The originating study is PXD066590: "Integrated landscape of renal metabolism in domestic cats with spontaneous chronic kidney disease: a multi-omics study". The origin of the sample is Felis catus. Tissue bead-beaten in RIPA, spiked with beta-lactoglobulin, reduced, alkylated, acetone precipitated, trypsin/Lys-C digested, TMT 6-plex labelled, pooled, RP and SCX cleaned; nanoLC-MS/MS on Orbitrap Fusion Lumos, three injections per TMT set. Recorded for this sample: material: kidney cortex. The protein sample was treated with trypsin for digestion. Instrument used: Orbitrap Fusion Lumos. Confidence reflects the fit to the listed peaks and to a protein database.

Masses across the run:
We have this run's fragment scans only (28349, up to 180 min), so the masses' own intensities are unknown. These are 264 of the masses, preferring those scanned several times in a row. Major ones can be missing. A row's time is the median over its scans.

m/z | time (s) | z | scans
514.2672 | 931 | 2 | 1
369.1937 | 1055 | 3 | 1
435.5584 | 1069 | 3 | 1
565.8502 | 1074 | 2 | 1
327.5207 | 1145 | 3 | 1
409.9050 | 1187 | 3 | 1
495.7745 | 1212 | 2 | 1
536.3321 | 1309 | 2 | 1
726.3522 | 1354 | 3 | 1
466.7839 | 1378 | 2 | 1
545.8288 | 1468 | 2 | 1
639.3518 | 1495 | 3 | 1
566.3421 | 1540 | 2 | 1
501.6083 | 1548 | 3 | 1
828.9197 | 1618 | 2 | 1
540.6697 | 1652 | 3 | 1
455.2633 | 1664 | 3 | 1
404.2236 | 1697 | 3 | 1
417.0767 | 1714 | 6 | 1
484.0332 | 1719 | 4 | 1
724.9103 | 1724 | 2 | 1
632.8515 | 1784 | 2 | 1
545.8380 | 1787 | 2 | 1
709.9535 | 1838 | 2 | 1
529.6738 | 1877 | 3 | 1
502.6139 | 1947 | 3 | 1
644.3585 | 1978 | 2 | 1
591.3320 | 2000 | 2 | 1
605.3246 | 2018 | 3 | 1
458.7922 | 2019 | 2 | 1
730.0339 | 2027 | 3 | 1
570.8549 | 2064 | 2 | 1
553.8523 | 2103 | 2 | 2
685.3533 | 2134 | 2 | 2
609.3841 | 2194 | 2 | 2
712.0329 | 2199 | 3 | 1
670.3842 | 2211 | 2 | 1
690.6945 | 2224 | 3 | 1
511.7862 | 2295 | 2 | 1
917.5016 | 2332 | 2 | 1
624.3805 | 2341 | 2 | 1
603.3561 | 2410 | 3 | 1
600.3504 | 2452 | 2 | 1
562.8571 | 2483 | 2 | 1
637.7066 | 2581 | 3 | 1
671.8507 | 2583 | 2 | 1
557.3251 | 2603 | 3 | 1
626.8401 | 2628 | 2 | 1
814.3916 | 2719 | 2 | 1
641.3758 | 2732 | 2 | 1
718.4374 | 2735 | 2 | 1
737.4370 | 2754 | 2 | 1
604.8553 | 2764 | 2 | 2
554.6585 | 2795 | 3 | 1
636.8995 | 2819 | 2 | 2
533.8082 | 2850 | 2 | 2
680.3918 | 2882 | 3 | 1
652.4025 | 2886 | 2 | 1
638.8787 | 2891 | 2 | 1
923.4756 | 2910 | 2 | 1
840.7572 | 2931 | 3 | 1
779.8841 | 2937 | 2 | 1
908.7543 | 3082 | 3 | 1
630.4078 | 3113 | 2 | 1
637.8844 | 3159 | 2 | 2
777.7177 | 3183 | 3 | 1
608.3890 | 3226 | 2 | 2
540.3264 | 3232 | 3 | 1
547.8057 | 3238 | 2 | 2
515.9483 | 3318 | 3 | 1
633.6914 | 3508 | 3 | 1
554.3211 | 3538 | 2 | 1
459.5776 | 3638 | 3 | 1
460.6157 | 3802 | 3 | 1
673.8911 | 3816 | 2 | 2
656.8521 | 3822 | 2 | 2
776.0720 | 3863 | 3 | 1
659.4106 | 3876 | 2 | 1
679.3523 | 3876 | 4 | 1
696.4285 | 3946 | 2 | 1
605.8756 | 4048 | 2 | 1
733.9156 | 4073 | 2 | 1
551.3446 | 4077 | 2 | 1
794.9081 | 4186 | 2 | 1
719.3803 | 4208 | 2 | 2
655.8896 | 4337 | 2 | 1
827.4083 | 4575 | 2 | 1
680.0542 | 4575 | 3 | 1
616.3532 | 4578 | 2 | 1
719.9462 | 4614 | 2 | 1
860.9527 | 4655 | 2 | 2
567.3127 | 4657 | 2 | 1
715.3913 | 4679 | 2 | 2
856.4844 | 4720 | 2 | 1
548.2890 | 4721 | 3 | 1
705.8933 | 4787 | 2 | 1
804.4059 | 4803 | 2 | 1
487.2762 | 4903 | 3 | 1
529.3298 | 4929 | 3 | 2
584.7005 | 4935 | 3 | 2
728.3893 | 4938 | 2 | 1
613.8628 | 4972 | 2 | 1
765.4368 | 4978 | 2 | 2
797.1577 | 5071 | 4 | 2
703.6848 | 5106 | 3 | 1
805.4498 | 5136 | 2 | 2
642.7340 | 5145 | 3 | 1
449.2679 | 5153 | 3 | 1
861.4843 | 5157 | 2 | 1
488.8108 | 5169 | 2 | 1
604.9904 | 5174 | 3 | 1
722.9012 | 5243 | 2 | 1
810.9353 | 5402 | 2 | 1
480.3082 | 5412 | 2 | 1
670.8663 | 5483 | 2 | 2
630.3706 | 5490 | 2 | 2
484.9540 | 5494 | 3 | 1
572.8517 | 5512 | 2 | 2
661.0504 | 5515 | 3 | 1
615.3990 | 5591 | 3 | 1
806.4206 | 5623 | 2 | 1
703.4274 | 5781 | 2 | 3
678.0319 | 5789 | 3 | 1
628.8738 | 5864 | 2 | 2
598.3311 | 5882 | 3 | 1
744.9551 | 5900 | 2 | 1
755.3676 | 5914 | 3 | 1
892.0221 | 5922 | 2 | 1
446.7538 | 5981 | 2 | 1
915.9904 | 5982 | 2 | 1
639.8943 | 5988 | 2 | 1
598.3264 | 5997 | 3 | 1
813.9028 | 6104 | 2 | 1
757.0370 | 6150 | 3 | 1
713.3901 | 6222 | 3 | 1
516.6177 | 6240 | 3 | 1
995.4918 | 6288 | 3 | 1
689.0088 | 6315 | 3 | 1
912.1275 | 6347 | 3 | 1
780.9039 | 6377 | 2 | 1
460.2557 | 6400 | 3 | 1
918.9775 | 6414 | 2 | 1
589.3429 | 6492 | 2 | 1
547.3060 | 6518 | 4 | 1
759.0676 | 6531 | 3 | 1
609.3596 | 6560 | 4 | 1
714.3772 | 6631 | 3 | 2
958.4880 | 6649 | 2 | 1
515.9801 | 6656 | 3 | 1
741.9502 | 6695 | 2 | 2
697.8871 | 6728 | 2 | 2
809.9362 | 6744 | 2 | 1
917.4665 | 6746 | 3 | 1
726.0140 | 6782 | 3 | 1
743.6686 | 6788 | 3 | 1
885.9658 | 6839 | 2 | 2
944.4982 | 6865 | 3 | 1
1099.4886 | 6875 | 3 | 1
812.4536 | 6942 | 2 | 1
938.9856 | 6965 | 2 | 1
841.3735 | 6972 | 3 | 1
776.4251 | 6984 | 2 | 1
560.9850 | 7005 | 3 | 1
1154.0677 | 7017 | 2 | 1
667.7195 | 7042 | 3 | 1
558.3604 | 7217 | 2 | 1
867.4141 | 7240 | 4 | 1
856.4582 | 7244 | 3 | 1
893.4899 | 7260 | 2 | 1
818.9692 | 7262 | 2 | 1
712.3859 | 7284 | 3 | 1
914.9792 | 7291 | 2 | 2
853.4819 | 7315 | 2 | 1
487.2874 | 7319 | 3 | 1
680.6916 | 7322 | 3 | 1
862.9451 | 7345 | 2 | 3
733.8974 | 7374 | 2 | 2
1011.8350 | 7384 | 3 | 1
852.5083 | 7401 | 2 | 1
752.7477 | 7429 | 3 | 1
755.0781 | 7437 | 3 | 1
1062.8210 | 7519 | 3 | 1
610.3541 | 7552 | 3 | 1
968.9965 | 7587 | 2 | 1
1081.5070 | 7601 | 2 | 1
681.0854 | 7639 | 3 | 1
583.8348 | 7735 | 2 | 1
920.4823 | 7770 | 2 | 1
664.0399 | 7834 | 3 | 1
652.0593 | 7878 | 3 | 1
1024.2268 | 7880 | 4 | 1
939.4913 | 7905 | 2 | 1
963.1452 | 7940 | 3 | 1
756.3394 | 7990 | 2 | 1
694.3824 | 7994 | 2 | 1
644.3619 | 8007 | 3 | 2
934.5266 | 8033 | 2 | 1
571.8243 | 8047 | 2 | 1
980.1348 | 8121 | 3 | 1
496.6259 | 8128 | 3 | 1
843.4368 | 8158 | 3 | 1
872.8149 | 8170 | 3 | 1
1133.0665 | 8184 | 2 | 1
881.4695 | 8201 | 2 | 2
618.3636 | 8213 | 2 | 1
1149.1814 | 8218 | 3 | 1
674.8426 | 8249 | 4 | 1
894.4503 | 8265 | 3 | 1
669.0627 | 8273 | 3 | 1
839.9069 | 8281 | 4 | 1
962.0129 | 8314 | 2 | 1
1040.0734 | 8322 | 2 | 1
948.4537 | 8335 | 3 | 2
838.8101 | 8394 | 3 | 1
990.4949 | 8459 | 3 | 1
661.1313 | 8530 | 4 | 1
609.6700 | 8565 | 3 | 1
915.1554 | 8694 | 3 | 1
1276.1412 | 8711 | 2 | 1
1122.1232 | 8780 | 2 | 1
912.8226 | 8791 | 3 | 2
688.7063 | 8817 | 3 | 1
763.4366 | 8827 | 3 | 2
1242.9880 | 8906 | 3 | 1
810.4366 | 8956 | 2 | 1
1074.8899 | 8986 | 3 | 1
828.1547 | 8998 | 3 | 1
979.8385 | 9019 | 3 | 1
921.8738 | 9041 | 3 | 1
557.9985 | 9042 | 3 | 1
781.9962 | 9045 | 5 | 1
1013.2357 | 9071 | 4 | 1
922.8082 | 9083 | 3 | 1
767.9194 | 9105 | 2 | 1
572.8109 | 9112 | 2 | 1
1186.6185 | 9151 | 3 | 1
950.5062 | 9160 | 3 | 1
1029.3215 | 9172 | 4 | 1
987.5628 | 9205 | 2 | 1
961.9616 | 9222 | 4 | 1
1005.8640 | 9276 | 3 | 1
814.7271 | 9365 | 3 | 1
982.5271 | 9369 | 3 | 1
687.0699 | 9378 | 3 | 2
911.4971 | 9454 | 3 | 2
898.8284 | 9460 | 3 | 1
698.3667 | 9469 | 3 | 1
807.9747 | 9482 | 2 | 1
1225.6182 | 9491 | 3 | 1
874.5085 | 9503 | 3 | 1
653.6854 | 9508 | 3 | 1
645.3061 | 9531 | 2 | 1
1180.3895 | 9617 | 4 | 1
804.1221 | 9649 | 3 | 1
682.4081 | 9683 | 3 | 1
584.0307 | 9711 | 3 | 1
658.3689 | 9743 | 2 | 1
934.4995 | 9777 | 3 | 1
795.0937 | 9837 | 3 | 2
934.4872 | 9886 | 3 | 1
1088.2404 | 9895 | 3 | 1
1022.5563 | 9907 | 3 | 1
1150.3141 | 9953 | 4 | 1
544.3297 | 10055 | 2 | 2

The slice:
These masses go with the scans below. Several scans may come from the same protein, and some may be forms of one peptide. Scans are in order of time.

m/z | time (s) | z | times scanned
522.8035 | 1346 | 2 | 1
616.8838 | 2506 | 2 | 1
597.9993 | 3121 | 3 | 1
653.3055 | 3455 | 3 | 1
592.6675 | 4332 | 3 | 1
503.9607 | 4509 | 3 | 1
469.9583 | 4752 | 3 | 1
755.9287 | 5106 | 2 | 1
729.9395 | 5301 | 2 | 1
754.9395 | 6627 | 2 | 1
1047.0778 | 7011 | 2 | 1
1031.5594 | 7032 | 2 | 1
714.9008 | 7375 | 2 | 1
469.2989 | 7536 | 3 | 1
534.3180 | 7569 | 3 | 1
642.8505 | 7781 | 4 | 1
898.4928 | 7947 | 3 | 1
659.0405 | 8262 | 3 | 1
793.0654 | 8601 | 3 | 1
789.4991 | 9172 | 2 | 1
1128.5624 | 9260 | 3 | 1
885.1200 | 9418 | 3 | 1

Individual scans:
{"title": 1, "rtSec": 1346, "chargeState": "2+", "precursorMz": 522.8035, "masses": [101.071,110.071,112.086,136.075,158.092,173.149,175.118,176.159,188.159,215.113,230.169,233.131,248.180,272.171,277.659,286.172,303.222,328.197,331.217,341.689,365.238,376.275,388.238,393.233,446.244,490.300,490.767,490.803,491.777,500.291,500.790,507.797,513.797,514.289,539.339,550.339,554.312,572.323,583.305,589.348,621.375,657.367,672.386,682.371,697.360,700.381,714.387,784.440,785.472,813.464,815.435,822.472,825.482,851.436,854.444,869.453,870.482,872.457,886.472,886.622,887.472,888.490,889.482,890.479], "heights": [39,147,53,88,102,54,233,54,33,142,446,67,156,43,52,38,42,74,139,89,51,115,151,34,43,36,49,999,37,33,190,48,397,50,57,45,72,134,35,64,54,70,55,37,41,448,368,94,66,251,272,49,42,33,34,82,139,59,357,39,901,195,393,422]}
Best hit: (tmt)-TGPSQLGR
Confidence: secure
Matched peaks: 175.118 -> y1; 657.367 -> y6; 714.387 -> y7; 331.217 -> b1; 388.238 -> b2; 572.323 -> b4; 700.381 -> b5; 813.464 -> b6; 870.482 -> b7; 158.092 -> y1-NH3; 215.113 -> y2-NH3; 328.197 -> y3-NH3; 697.360 -> y7-NH3; 554.312 -> b4-H2O; 682.371 -> b5-H2O; 303.222 -> a1; 672.386 -> a5; 785.472 -> a6; 513.797 -> parent-H2O^2; 514.289 -> parent-NH3^2; 101.071 -> immonium Q; 112.086 -> immonium R-NH3; 230.169 -> cleaved tag

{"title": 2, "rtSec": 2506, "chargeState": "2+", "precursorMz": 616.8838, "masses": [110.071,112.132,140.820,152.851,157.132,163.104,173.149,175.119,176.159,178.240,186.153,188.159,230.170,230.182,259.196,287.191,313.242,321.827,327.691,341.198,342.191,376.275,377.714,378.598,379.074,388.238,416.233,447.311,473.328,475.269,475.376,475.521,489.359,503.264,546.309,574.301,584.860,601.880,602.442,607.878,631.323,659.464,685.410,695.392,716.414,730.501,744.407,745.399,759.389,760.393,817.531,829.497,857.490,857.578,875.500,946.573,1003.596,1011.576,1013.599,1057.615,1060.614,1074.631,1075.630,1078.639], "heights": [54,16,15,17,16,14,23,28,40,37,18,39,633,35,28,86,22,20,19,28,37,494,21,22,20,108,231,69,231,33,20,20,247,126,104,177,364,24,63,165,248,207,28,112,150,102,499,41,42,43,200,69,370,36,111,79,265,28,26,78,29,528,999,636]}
Best hit: (tmt)-GESAGLIK(tmt)
Confidence: secure
Matched peaks: 376.275 -> y1; 489.359 -> y2; 602.442 -> y3; 659.464 -> y4; 730.501 -> y5; 817.531 -> y6; 946.573 -> y7; 287.191 -> b1; 416.233 -> b2; 503.264 -> b3; 574.301 -> b4; 631.323 -> b5; 744.407 -> b6; 857.490 -> b7; 259.196 -> a1; 388.238 -> a2; 475.269 -> a3; 546.309 -> a4; 716.414 -> a6; 829.497 -> a7; 607.878 -> parent-H2O^2; 230.170 -> cleaved tag

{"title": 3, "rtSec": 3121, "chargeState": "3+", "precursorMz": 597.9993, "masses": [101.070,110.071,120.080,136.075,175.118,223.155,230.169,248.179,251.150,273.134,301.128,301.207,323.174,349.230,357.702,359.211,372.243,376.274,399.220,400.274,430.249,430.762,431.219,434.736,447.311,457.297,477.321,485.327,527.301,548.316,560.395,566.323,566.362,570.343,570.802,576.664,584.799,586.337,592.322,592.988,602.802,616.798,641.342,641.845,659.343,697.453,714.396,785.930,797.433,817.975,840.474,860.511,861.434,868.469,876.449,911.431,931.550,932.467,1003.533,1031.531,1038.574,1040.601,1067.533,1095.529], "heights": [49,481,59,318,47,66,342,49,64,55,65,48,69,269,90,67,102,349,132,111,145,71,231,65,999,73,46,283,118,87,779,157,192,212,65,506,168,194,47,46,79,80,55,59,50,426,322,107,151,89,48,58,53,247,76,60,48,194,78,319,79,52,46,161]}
Best hit: (tmt)-GIGEQM(ox)AYHLAK(tmt)
Confidence: secure
Matched peaks: 376.274 -> y1; 447.311 -> y2; 560.395 -> y3; 697.453 -> y4; 349.230 -> y4^2; 860.511 -> y5; 430.762 -> y5^2; 931.550 -> y6; 400.274 -> b2; 457.297 -> b3; 586.337 -> b4; 714.396 -> b5; 861.434 -> b6; 932.467 -> b7; 1095.529 -> b8; 616.798 -> b9^2; 659.343 -> y9-H2O^2; 797.433 -> b6-CH4SO; 868.469 -> b7-CH4SO; 1031.531 -> b8-CH4SO; 1067.533 -> a8; 576.664 -> parent-CH4SO^3; 592.322 -> parent-NH3^3; 223.155 -> int HL-CO; 251.150 -> int HL; 273.134 -> int YH-CO; 301.128 -> int YH; 101.070 -> immonium Q; 110.071 -> immonium H; 136.075 -> immonium Y; 230.169 -> cleaved tag

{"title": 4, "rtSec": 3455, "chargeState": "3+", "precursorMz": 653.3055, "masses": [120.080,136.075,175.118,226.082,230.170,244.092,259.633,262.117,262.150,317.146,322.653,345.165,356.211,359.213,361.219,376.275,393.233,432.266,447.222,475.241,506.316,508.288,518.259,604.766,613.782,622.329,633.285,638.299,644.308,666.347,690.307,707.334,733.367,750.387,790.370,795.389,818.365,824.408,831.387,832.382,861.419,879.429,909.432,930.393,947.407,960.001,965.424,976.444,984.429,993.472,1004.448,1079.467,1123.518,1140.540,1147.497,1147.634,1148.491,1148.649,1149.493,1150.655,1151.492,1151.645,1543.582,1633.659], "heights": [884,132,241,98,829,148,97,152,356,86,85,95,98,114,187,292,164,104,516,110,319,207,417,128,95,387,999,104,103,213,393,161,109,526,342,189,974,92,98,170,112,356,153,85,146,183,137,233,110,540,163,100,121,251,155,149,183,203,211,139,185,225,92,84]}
Best hit: (tmt)-GC(cam)ADGQFNEQNFVSR
Confidence: secure
Matched peaks: 175.118 -> y1; 262.150 -> y2; 361.219 -> y3; 508.288 -> y4; 622.329 -> y5; 750.387 -> y6; 879.429 -> y7; 993.472 -> y8; 1140.540 -> y9; 447.222 -> b2; 518.259 -> b3; 633.285 -> b4; 690.307 -> b5; 818.365 -> b6; 965.424 -> b7; 1079.467 -> b8; 733.367 -> y6-NH3; 861.419 -> y7-H2O; 976.444 -> y8-NH3; 1123.518 -> y9-NH3; 790.370 -> a6; 226.082 -> int NE-H2O; 244.092 -> int NE; 262.117 -> int FN; 120.080 -> immonium F; 230.170 -> cleaved tag

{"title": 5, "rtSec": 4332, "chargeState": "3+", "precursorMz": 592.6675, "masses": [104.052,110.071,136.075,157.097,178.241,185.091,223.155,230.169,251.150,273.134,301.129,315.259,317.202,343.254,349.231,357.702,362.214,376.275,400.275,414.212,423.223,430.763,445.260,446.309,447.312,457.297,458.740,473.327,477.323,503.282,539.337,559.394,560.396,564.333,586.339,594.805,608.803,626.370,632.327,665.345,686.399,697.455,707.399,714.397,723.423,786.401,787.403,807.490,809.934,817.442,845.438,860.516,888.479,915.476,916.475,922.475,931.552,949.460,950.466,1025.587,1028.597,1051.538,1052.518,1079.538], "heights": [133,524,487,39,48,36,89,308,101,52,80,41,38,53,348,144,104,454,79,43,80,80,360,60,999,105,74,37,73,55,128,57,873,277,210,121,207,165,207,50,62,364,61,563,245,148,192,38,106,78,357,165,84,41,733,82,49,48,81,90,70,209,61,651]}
Compared with scan 3, the neutral mass is about 16.00 Da lighter. Recurring here: scan 3's y1, y2, y3, y4, y4^2, y5, y5^2 and y6. Shifted by that mass, divided by the ion's charge: scan 3's b6 to 845.438, b7 to 916.475, b8 to 1079.538, b9^2 to 608.803.
Best hit: (tmt)-GIGEQMAYHLAK(tmt)
Confidence: secure
Matched peaks: 376.275 -> y1; 447.312 -> y2; 560.396 -> y3; 697.455 -> y4; 349.231 -> y4^2; 860.516 -> y5; 430.763 -> y5^2; 931.552 -> y6; 400.275 -> b2; 457.297 -> b3; 586.339 -> b4; 714.397 -> b5; 845.438 -> b6; 916.475 -> b7; 1079.538 -> b8; 608.803 -> b9^2; 665.345 -> b10^2; 686.399 -> a5; 817.442 -> a6; 888.479 -> a7; 1051.538 -> a8; 223.155 -> int HL-CO; 251.150 -> int HL; 273.134 -> int YH-CO; 301.129 -> int YH; 414.212 -> int YHL; 104.052 -> immonium M; 110.071 -> immonium H; 136.075 -> immonium Y; 230.169 -> cleaved tag

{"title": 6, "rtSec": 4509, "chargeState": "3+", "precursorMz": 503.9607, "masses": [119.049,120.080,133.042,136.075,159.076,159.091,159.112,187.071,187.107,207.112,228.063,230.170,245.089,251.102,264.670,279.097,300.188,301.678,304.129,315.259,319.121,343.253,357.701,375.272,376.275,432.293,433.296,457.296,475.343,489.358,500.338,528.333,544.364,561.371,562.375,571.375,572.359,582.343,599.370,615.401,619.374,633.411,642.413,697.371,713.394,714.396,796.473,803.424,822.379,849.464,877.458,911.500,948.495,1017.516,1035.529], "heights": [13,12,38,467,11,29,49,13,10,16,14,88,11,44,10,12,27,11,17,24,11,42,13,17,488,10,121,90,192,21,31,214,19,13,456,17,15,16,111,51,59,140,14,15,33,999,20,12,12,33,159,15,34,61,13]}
Best hit: (tmt)-INAADYASVK(tmt)
Confidence: secure
Matched peaks: 376.275 -> y1; 475.343 -> y2; 562.375 -> y3; 633.411 -> y4; 796.473 -> y5; 911.500 -> y6; 343.253 -> b1; 457.296 -> b2; 528.333 -> b3; 599.370 -> b4; 714.396 -> b5; 877.458 -> b6; 948.495 -> b7; 1035.529 -> b8; 544.364 -> y3-H2O; 615.401 -> y4-H2O; 582.343 -> b4-NH3; 697.371 -> b5-NH3; 1017.516 -> b8-H2O; 315.259 -> a1; 500.338 -> a3; 571.375 -> a4; 849.464 -> a6; 159.076 -> int AS; 159.112 -> int SV-CO; 187.071 -> int AD; 187.107 -> int SV; 251.102 -> int DY-CO; 279.097 -> int DY; 136.075 -> immonium Y; 230.170 -> cleaved tag

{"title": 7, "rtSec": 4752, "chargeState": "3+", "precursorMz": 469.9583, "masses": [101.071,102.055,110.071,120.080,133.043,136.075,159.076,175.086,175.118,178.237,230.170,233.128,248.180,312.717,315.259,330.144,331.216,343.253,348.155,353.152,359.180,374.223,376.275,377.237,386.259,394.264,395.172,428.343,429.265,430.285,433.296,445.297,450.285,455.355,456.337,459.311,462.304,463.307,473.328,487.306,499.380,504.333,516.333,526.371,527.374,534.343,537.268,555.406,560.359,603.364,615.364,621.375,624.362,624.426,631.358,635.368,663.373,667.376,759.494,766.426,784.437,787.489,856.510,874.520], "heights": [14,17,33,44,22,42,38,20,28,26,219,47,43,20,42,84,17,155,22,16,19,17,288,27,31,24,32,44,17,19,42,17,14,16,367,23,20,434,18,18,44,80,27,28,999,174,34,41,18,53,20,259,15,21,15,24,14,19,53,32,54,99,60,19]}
Best hit: (tmt)-LIAPYSASK(tmt)
Confidence: secure
Matched peaks: 376.275 -> y1; 463.307 -> y2; 534.343 -> y3; 621.375 -> y4; 784.437 -> y5; 343.253 -> b1; 456.337 -> b2; 527.374 -> b3; 624.426 -> b4; 787.489 -> b5; 874.520 -> b6; 445.297 -> y2-H2O; 516.333 -> y3-H2O; 603.364 -> y4-H2O; 766.426 -> y5-H2O; 856.510 -> b6-H2O; 315.259 -> a1; 428.343 -> a2; 499.380 -> a3; 759.494 -> a5; 159.076 -> int SA; 330.144 -> int PYS-H2O; 348.155 -> int PYS; 136.075 -> immonium Y; 230.170 -> cleaved tag

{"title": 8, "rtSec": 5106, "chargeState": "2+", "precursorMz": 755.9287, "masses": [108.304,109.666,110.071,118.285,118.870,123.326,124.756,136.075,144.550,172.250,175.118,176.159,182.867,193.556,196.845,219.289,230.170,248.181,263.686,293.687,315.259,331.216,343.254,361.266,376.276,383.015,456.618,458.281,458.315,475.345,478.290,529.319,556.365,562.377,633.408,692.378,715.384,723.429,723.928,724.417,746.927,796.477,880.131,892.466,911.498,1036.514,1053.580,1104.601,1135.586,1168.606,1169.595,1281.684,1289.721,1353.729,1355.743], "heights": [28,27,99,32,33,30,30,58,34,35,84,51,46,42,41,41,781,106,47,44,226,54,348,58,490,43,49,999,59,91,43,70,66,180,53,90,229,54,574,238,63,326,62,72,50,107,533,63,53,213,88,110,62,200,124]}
Relative to scan 6, the neutral mass is about 0.98 Da heavier. Shared peaks include scan 6's b1, y1, y2, y3, y4, y5 and y6. Shifted by that mass: scan 6's b2 to 458.281, b3 to 529.319, b5 to 715.384, b8 to 1036.514.
Best hit: (tmt)-IN(deam)AADYASVK(tmt)
Confidence: secure
Matched peaks: 376.276 -> y1; 475.345 -> y2; 562.377 -> y3; 633.408 -> y4; 796.477 -> y5; 911.498 -> y6; 1053.580 -> y8; 1168.606 -> y9; 343.254 -> b1; 458.281 -> b2; 529.319 -> b3; 715.384 -> b5; 1036.514 -> b8; 1135.586 -> b9; 458.315 -> y2-NH3; 315.259 -> a1; 746.927 -> parent-H2O^2; 136.075 -> immonium Y; 230.170 -> cleaved tag

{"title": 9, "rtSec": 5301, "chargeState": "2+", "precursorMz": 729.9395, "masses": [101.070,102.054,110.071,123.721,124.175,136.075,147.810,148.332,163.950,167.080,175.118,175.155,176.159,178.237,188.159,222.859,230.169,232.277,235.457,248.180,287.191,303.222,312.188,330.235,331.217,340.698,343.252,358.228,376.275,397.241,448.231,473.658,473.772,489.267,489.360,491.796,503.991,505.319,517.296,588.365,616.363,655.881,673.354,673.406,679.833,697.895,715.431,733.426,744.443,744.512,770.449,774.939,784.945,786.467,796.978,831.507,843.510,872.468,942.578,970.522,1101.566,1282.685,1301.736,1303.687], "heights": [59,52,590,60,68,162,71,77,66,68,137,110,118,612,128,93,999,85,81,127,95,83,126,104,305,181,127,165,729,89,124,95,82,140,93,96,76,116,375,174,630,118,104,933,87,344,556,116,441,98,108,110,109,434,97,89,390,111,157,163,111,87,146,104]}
Best hit: (tmt)-TWVVAPAEK(tmt)
Confidence: secure
Matched peaks: 376.275 -> y1; 505.319 -> y2; 673.406 -> y4; 744.443 -> y5; 843.510 -> y6; 942.578 -> y7; 331.217 -> b1; 517.296 -> b2; 616.363 -> b3; 715.431 -> b4; 786.467 -> b5; 303.222 -> a1; 588.365 -> a3; 102.054 -> immonium E; 230.169 -> cleaved tag

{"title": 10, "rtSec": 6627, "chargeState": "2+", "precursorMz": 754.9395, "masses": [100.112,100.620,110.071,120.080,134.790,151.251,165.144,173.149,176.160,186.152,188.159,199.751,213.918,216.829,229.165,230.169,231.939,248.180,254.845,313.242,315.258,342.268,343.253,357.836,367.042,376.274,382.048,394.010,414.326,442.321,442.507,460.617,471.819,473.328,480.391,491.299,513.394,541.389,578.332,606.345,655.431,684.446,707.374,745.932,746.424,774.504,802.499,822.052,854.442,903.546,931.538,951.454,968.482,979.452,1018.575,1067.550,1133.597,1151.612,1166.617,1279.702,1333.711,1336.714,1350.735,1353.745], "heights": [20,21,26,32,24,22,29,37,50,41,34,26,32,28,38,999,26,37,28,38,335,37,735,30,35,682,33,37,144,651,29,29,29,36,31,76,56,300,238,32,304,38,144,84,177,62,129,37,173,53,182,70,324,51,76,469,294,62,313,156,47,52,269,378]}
Best hit: (tmt)-LVVNFESDK(tmt)
Confidence: secure
Matched peaks: 376.274 -> y1; 491.299 -> y2; 578.332 -> y3; 707.374 -> y4; 854.442 -> y5; 968.482 -> y6; 1067.550 -> y7; 1166.617 -> y8; 343.253 -> b1; 442.321 -> b2; 541.389 -> b3; 655.431 -> b4; 802.499 -> b5; 931.538 -> b6; 1018.575 -> b7; 1133.597 -> b8; 951.454 -> y6-NH3; 315.258 -> a1; 414.326 -> a2; 513.394 -> a3; 774.504 -> a5; 903.546 -> a6; 745.932 -> parent-H2O^2; 746.424 -> parent-NH3^2; 120.080 -> immonium F; 230.169 -> cleaved tag

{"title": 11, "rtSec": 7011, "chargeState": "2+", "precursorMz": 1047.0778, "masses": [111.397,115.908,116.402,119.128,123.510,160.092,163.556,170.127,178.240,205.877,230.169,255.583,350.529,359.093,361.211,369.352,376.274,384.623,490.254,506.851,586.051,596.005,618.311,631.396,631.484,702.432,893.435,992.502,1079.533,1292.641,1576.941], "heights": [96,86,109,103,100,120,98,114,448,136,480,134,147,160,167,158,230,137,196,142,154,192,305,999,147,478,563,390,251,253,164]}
Best hit: (tmt)-MEQFQVSVNVAPSAK(tmt)
Confidence: secure
Matched peaks: 376.274 -> y1; 631.396 -> y4; 702.432 -> y5; 361.211 -> b1; 490.254 -> b2; 618.311 -> b3; 893.435 -> b5; 992.502 -> b6; 1079.533 -> b7; 1292.641 -> b9; 230.169 -> cleaved tag

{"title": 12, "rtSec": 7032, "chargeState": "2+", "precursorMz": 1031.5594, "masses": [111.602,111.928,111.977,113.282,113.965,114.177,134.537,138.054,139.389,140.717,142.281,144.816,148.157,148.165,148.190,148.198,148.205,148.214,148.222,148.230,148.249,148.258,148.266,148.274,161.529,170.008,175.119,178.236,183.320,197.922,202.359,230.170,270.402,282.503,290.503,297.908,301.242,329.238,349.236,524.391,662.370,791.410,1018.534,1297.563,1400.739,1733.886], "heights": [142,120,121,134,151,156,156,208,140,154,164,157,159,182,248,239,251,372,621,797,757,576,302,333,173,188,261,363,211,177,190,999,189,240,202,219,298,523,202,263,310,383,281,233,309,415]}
Best hit: (tmt)-VFADEVQQQAQLSTIR
Confidence: probable
Matched peaks: 175.119 -> y1; 1400.739 -> y12; 1733.886 -> y15; 329.238 -> b1; 662.370 -> b4; 791.410 -> b5; 1018.534 -> b7; 301.242 -> a1; 230.170 -> cleaved tag

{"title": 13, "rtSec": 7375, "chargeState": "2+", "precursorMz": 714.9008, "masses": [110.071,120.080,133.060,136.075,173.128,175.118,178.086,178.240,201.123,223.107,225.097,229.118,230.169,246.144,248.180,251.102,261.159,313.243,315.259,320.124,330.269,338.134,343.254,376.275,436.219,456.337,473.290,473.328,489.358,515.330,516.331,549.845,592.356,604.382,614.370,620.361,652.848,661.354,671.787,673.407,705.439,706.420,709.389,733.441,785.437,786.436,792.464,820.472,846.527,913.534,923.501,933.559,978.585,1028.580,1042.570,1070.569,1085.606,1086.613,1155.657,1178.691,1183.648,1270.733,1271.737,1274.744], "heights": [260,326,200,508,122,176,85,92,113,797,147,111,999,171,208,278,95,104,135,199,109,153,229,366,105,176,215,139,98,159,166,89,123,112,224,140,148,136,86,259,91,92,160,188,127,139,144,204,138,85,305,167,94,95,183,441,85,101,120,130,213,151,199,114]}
Best hit: SYSLDK(tmt)FIIN
Confidence: secure
Matched peaks: 133.060 -> y1; 246.144 -> y2; 978.585 -> y6; 1178.691 -> y8; 251.102 -> b2; 338.134 -> b3; 923.501 -> b6; 1070.569 -> b7; 1183.648 -> b8; 229.118 -> y2-NH3; 846.527 -> y5-NH3; 320.124 -> b3-H2O; 223.107 -> a2; 1042.570 -> a7; 1155.657 -> a8; 620.361 -> int DK(tmt)F; 673.407 -> int SLDK(tmt); 733.441 -> int LDK(tmt)F; 120.080 -> immonium F; 136.075 -> immonium Y; 230.169 -> cleaved tag

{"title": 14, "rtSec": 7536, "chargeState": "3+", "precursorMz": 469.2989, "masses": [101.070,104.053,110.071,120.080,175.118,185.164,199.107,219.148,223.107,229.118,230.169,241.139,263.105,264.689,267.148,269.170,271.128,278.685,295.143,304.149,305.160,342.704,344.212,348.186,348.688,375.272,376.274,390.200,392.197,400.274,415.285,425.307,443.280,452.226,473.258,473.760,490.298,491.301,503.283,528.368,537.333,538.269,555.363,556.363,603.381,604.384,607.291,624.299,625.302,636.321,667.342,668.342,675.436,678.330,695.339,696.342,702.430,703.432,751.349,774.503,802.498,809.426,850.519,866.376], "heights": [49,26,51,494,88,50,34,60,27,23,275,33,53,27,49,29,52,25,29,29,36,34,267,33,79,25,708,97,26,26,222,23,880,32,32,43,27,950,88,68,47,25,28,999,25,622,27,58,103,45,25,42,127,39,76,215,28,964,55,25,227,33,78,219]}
Best hit: (tmt)-NVIFVIDK(tmt)
Confidence: secure
Matched peaks: 376.274 -> y1; 491.301 -> y2; 604.384 -> y3; 850.519 -> y5; 344.212 -> b1; 443.280 -> b2; 556.363 -> b3; 703.432 -> b4; 802.498 -> b5; 415.285 -> a2; 528.368 -> a3; 675.436 -> a4; 774.503 -> a5; 229.118 -> int ID; 120.080 -> immonium F; 230.169 -> cleaved tag

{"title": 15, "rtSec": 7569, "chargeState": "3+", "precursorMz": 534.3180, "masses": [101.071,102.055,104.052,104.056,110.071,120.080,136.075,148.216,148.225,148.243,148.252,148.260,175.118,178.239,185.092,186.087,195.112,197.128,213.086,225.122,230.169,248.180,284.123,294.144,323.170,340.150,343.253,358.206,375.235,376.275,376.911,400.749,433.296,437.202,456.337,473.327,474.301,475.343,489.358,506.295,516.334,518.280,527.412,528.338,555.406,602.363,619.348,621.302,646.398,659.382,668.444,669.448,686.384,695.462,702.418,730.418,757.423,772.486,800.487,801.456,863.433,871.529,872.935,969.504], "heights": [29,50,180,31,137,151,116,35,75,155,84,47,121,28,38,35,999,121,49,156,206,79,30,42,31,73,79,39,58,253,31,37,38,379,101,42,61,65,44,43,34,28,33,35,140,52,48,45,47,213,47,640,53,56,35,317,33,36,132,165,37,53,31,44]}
Best hit: (tmt)-ILVNMAAGQVSIR
Confidence: secure
Matched peaks: 175.118 -> y1; 375.235 -> y3; 474.301 -> y4; 602.363 -> y5; 659.382 -> y6; 730.418 -> y7; 801.456 -> y8; 343.253 -> b1; 456.337 -> b2; 555.406 -> b3; 669.448 -> b4; 800.487 -> b5; 871.529 -> b6; 358.206 -> y3-NH3; 527.412 -> a3; 101.071 -> immonium Q; 104.052 -> immonium M; 230.169 -> cleaved tag

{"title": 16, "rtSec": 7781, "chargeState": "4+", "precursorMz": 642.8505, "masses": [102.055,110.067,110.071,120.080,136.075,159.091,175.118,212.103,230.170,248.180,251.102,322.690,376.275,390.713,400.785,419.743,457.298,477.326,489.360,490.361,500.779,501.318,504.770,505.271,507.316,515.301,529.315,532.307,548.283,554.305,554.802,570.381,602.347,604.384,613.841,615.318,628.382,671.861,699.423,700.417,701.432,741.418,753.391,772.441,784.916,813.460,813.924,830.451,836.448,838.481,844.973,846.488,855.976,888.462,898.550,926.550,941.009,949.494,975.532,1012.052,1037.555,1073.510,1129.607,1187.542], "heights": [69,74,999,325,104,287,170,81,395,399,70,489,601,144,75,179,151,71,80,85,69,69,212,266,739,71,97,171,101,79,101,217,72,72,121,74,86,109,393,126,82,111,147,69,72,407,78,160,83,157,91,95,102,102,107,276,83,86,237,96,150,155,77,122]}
Best hit: (tmt)-GIGIENIHYLNDGLWHMK(tmt)
Confidence: secure
Matched peaks: 376.275 -> y1; 507.316 -> y2; 322.690 -> y3^2; 830.451 -> y4; 500.779 -> y6^2; 615.318 -> y8^2; 671.861 -> y9^2; 753.391 -> y10^2; 548.283 -> y11^3; 457.298 -> b3; 570.381 -> b4; 699.423 -> b5; 813.460 -> b6; 926.550 -> b7; 532.307 -> b8^2; 613.841 -> b9^2; 784.916 -> b12^2; 898.550 -> a7; 102.055 -> immonium E; 110.071 -> immonium H; 136.075 -> immonium Y; 159.091 -> immonium W; 230.170 -> cleaved tag

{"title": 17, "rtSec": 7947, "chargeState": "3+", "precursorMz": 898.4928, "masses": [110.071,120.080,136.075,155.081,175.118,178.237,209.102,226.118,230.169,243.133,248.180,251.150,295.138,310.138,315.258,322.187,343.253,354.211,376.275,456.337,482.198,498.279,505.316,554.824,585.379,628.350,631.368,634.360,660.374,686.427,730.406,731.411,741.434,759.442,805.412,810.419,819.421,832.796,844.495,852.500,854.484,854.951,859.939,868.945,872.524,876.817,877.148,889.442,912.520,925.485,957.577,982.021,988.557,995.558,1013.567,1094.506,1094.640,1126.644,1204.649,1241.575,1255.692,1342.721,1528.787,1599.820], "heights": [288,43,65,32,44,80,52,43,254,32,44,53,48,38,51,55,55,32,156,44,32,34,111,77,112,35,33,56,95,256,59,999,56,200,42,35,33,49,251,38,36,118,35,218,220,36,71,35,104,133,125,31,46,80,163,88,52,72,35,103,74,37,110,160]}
Best hit: (tmt)-ILETPETLESADAHLIPEEK(tmt)
Confidence: secure
Matched peaks: 376.275 -> y1; 505.316 -> y2; 634.360 -> y3; 731.411 -> y4; 844.495 -> y5; 957.577 -> y6; 1094.640 -> y7; 343.253 -> b1; 456.337 -> b2; 585.379 -> b3; 686.427 -> b4; 912.520 -> b6; 1013.567 -> b7; 1126.644 -> b8; 1255.692 -> b9; 1342.721 -> b10; 1528.787 -> b12; 1599.820 -> b13; 868.945 -> b14^2; 925.485 -> b15^2; 982.021 -> b16^2; 995.558 -> b7-H2O; 859.939 -> b14-H2O^2; 315.258 -> a1; 209.102 -> int AH; 243.133 -> int LE; 251.150 -> int HL; 322.187 -> int AHL; 110.071 -> immonium H; 230.169 -> cleaved tag

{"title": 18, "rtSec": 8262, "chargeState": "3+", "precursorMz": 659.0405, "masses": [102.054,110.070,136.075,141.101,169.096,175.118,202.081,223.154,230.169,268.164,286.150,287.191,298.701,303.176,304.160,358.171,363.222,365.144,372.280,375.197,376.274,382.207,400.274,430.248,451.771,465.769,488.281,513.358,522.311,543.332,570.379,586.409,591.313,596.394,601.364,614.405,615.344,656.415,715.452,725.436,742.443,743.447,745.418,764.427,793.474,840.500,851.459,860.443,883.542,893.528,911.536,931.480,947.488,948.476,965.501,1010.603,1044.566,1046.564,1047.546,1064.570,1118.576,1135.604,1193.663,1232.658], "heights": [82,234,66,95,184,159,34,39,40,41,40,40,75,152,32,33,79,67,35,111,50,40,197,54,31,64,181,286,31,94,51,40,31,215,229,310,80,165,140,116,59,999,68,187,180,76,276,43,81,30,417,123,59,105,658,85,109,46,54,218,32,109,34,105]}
Best hit: (tmt)-GLLTEPAVNSYLLAER
Confidence: secure
Matched peaks: 175.118 -> y1; 304.160 -> y2; 375.197 -> y3; 488.281 -> y4; 601.364 -> y5; 764.427 -> y6; 851.459 -> y7; 965.501 -> y8; 1064.570 -> y9; 1135.604 -> y10; 1232.658 -> y11; 287.191 -> b1; 400.274 -> b2; 513.358 -> b3; 614.405 -> b4; 743.447 -> b5; 840.500 -> b6; 911.536 -> b7; 1010.603 -> b8; 286.150 -> y2-H2O; 358.171 -> y3-NH3; 947.488 -> y8-H2O; 948.476 -> y8-NH3; 1046.564 -> y9-H2O; 1047.546 -> y9-NH3; 1118.576 -> y10-NH3; 596.394 -> b4-H2O; 725.436 -> b5-H2O; 893.528 -> b7-H2O; 1193.663 -> b10-H2O; 372.280 -> a2; 586.409 -> a4; 715.452 -> a5; 883.542 -> a7; 141.101 -> int PA-CO; 169.096 -> int PA; 202.081 -> int NS; 268.164 -> int PAV; 365.144 -> int NSY; 382.207 -> int PAVN; 102.054 -> immonium E; 136.075 -> immonium Y; 230.169 -> cleaved tag

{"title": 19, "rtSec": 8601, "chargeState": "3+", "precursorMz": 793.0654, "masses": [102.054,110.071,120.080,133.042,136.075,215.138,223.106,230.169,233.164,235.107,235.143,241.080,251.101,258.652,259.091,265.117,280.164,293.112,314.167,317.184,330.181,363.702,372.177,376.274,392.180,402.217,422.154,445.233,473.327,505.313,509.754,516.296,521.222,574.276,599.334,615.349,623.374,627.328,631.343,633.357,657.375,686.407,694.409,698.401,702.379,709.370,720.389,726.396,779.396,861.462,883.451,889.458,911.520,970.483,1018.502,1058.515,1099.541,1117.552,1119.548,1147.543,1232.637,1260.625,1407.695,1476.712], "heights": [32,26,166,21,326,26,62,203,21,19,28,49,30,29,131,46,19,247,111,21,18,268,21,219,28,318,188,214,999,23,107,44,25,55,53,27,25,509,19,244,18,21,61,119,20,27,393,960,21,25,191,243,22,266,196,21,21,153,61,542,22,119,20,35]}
Best hit: (tmt)-GDPQVYEELFSYSC(cam)PK(tmt)
Confidence: secure
Matched peaks: 376.274 -> y1; 473.327 -> y2; 633.357 -> y3; 317.184 -> y3^2; 720.389 -> y4; 883.451 -> y5; 970.483 -> y6; 1117.552 -> y7; 402.217 -> b2; 627.328 -> b4; 726.396 -> b5; 889.458 -> b6; 1018.502 -> b7; 1147.543 -> b8; 1260.625 -> b9; 1407.695 -> b10; 615.349 -> y3-H2O; 702.379 -> y4-H2O; 1099.541 -> y7-H2O; 709.370 -> b5-NH3; 1476.712 -> b11-H2O; 599.334 -> a4; 698.401 -> a5; 861.462 -> a6; 1119.548 -> a8; 1232.637 -> a9; 223.106 -> int SY-CO; 235.107 -> int FS; 241.080 -> int EE-H2O; 251.101 -> int SY; 259.091 -> int EE; 265.117 -> int YE-CO; 293.112 -> int YE; 372.177 -> int EEL; 392.180 -> int VYE; 422.154 -> int YEE; 521.222 -> int VYEE; 102.054 -> immonium E; 120.080 -> immonium F; 133.042 -> immonium C(cam); 136.075 -> immonium Y; 230.169 -> cleaved tag

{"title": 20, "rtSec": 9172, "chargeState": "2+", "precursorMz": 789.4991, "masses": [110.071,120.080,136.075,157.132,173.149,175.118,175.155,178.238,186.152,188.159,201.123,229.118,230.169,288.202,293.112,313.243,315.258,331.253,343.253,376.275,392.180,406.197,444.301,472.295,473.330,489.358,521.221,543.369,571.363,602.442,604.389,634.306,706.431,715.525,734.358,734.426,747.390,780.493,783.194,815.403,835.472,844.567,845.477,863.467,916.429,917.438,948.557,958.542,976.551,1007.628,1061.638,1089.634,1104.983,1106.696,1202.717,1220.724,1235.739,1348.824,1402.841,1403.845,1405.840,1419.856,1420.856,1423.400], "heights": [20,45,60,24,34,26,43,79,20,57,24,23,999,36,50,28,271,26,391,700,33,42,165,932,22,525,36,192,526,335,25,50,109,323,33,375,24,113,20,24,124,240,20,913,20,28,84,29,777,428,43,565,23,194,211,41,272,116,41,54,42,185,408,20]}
Best hit: (tmt)-LEVYELLLK(tmt)
Confidence: secure
Matched peaks: 376.275 -> y1; 489.358 -> y2; 602.442 -> y3; 715.525 -> y4; 844.567 -> y5; 1007.628 -> y6; 1106.696 -> y7; 1235.739 -> y8; 343.253 -> b1; 472.295 -> b2; 571.363 -> b3; 734.426 -> b4; 863.467 -> b5; 976.551 -> b6; 1089.634 -> b7; 1202.717 -> b8; 958.542 -> b6-H2O; 315.258 -> a1; 444.301 -> a2; 543.369 -> a3; 706.431 -> a4; 835.472 -> a5; 948.557 -> a6; 1061.638 -> a7; 780.493 -> parent-H2O^2; 201.123 -> int EV-CO; 229.118 -> int EV; 293.112 -> int YE; 392.180 -> int EVY; 406.197 -> int YEL; 521.221 -> int EVYE; 136.075 -> immonium Y; 230.169 -> cleaved tag

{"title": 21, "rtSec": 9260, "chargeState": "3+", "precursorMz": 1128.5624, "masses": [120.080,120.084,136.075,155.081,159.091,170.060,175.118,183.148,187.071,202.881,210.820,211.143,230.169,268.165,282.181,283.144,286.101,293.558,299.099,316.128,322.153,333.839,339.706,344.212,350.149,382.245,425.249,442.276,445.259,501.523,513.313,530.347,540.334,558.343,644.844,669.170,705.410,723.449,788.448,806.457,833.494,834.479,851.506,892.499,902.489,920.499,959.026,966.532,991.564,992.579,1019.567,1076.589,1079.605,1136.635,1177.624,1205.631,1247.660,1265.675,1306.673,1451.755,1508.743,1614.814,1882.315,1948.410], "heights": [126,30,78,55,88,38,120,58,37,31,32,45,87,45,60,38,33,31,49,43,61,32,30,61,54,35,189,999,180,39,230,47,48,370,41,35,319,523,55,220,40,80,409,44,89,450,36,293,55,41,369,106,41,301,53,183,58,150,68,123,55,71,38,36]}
Best hit: (tmt)-NTIFTNVGETSDGGFYWEGIDQPLAPGIR
Confidence: secure
Matched peaks: 175.118 -> y1; 442.276 -> y4; 513.313 -> y5; 723.449 -> y7; 851.506 -> y8; 966.532 -> y9; 1136.635 -> y11; 1265.675 -> y12; 1451.755 -> y13; 1614.814 -> y14; 344.212 -> b1; 445.259 -> b2; 558.343 -> b3; 705.410 -> b4; 806.457 -> b5; 920.499 -> b6; 1019.567 -> b7; 1076.589 -> b8; 1205.631 -> b9; 1306.673 -> b10; 1508.743 -> b12; 425.249 -> y4-NH3; 834.479 -> y8-NH3; 1247.660 -> y12-H2O; 540.334 -> b3-H2O; 788.448 -> b5-H2O; 902.489 -> b6-H2O; 530.347 -> a3; 892.499 -> a6; 155.081 -> int PG; 183.148 -> int PL-CO; 187.071 -> int GE; 211.143 -> int PL; 268.165 -> int PGI; 282.181 -> int PLA; 316.128 -> int WE; 322.153 -> int YW-CO; 350.149 -> int YW; 120.080 -> immonium F; 136.075 -> immonium Y; 159.091 -> immonium W; 230.169 -> cleaved tag

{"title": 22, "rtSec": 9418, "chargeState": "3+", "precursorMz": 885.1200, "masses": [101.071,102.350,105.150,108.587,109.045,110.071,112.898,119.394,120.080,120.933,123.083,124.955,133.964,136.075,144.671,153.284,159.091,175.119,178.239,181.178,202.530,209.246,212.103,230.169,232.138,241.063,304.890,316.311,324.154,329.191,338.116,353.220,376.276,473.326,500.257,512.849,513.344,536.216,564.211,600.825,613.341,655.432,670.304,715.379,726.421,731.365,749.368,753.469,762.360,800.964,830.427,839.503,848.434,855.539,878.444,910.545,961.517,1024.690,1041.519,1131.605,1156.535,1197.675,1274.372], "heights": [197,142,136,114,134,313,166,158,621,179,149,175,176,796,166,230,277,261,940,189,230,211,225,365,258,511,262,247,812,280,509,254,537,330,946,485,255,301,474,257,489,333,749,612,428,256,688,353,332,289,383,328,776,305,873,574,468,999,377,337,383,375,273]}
Best hit: (tmt)-QEEVYYDNSVWTALLLGNPGR
Confidence: secure
Matched peaks: 175.119 -> y1; 232.138 -> y2; 329.191 -> y3; 500.257 -> y5; 613.341 -> y6; 726.421 -> y7; 839.503 -> y8; 910.545 -> y9; 1197.675 -> y11; 715.379 -> b4; 878.444 -> b5; 1041.519 -> b6; 1156.535 -> b7; 101.071 -> immonium Q; 136.075 -> immonium Y; 159.091 -> immonium W; 230.169 -> cleaved tag
Another precursor seems to contribute: (tmt)-TASEMVLADDNFSTIVAAVEEGR (3+), giving 731.365 -> y7; 749.368 -> b5; 848.434 -> b6; 961.517 -> b7; 1131.605 -> y11

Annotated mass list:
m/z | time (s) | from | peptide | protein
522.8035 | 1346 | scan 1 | (tmt)-TGPSQLGR | PCK1
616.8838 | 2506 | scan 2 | (tmt)-GESAGLIK(tmt) | ITIH4
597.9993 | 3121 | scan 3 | (tmt)-GIGEQM(ox)AYHLAK(tmt) | HSD11B1
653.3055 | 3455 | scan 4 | (tmt)-GC(cam)ADGQFNEQNFVSR | OXSM
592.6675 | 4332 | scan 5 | (tmt)-GIGEQMAYHLAK(tmt) | HSD11B1
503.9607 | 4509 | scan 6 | (tmt)-INAADYASVK(tmt) | ABHD14B
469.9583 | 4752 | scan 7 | (tmt)-LIAPYSASK(tmt) | HSD11B1
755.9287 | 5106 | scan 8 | (tmt)-IN(deam)AADYASVK(tmt) | ABHD14B
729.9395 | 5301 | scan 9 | (tmt)-TWVVAPAEK(tmt) | EPS15
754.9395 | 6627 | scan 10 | (tmt)-LVVNFESDK(tmt) | TGM2
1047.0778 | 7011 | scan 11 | (tmt)-MEQFQVSVNVAPSAK(tmt) | ITIH4
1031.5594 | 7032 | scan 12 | (tmt)-VFADEVQQQAQLSTIR | EIF3L
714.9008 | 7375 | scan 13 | SYSLDK(tmt)FIIN | HSD11B1
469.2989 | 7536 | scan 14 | (tmt)-NVIFVIDK(tmt) | ITIH4
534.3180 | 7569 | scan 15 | (tmt)-ILVNMAAGQVSIR | OXSM
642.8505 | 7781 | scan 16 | (tmt)-GIGIENIHYLNDGLWHMK(tmt) | MCTS1
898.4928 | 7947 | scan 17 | (tmt)-ILETPETLESADAHLIPEEK(tmt) | AKAP12
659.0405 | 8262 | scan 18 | (tmt)-GLLTEPAVNSYLLAER | TGM2
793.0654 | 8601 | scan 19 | (tmt)-GDPQVYEELFSYSC(cam)PK(tmt) | EIF3L
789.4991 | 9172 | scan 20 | (tmt)-LEVYELLLK(tmt) | ITIH4
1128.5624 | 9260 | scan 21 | (tmt)-NTIFTNVGETSDGGFYWEGIDQPLAPGIR | PCK1
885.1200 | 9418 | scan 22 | (tmt)-QEEVYYDNSVWTALLLGNPGR | HSD11B1

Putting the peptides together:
- Scans 1 and 21: 2 peptides of Phosphoenolpyruvate carboxykinase, cytosolic [GTP] (PCK1, A0ABI7WKA3). These scans cover residues 108-115 and 354-382 of its 622 residues.
- Scans 2, 11, 14 and 20: 4 peptides of Inter-alpha-trypsin inhibitor heavy chain 4 (ITIH4, A0ABI7XZM6). These scans cover residues 167-174, 180-194, 209-217 and 328-335 of its 988 residues.
- Scans 3, 5, 7, 13 and 22: 4 peptides of 11-beta-hydroxysteroid dehydrogenase 1 (HSD11B1, A0ABI7W8E6). These scans cover residues 45-56, 179-187, 253-273 and 283-292 of its 292 residues.
- Scans 4 and 15: 2 peptides of 3-oxoacyl-[acyl-carrier-protein] synthase, mitochondrial (OXSM, A0ABI7X152). These scans cover residues 96-110 and 184-196 of its 460 residues.
- Scans 10 and 18: 2 peptides of Protein-glutamine gamma-glutamyltransferase 2 (TGM2, A0ABI7XZM1). These scans cover residues 668-683 and 767-775 of its 790 residues.
- Scans 12 and 19: 2 peptides of Eukaryotic translation initiation factor 3 subunit L (EIF3L, A0ABI8A5A2). These scans cover residues 469-484 and 511-526 of its 629 residues.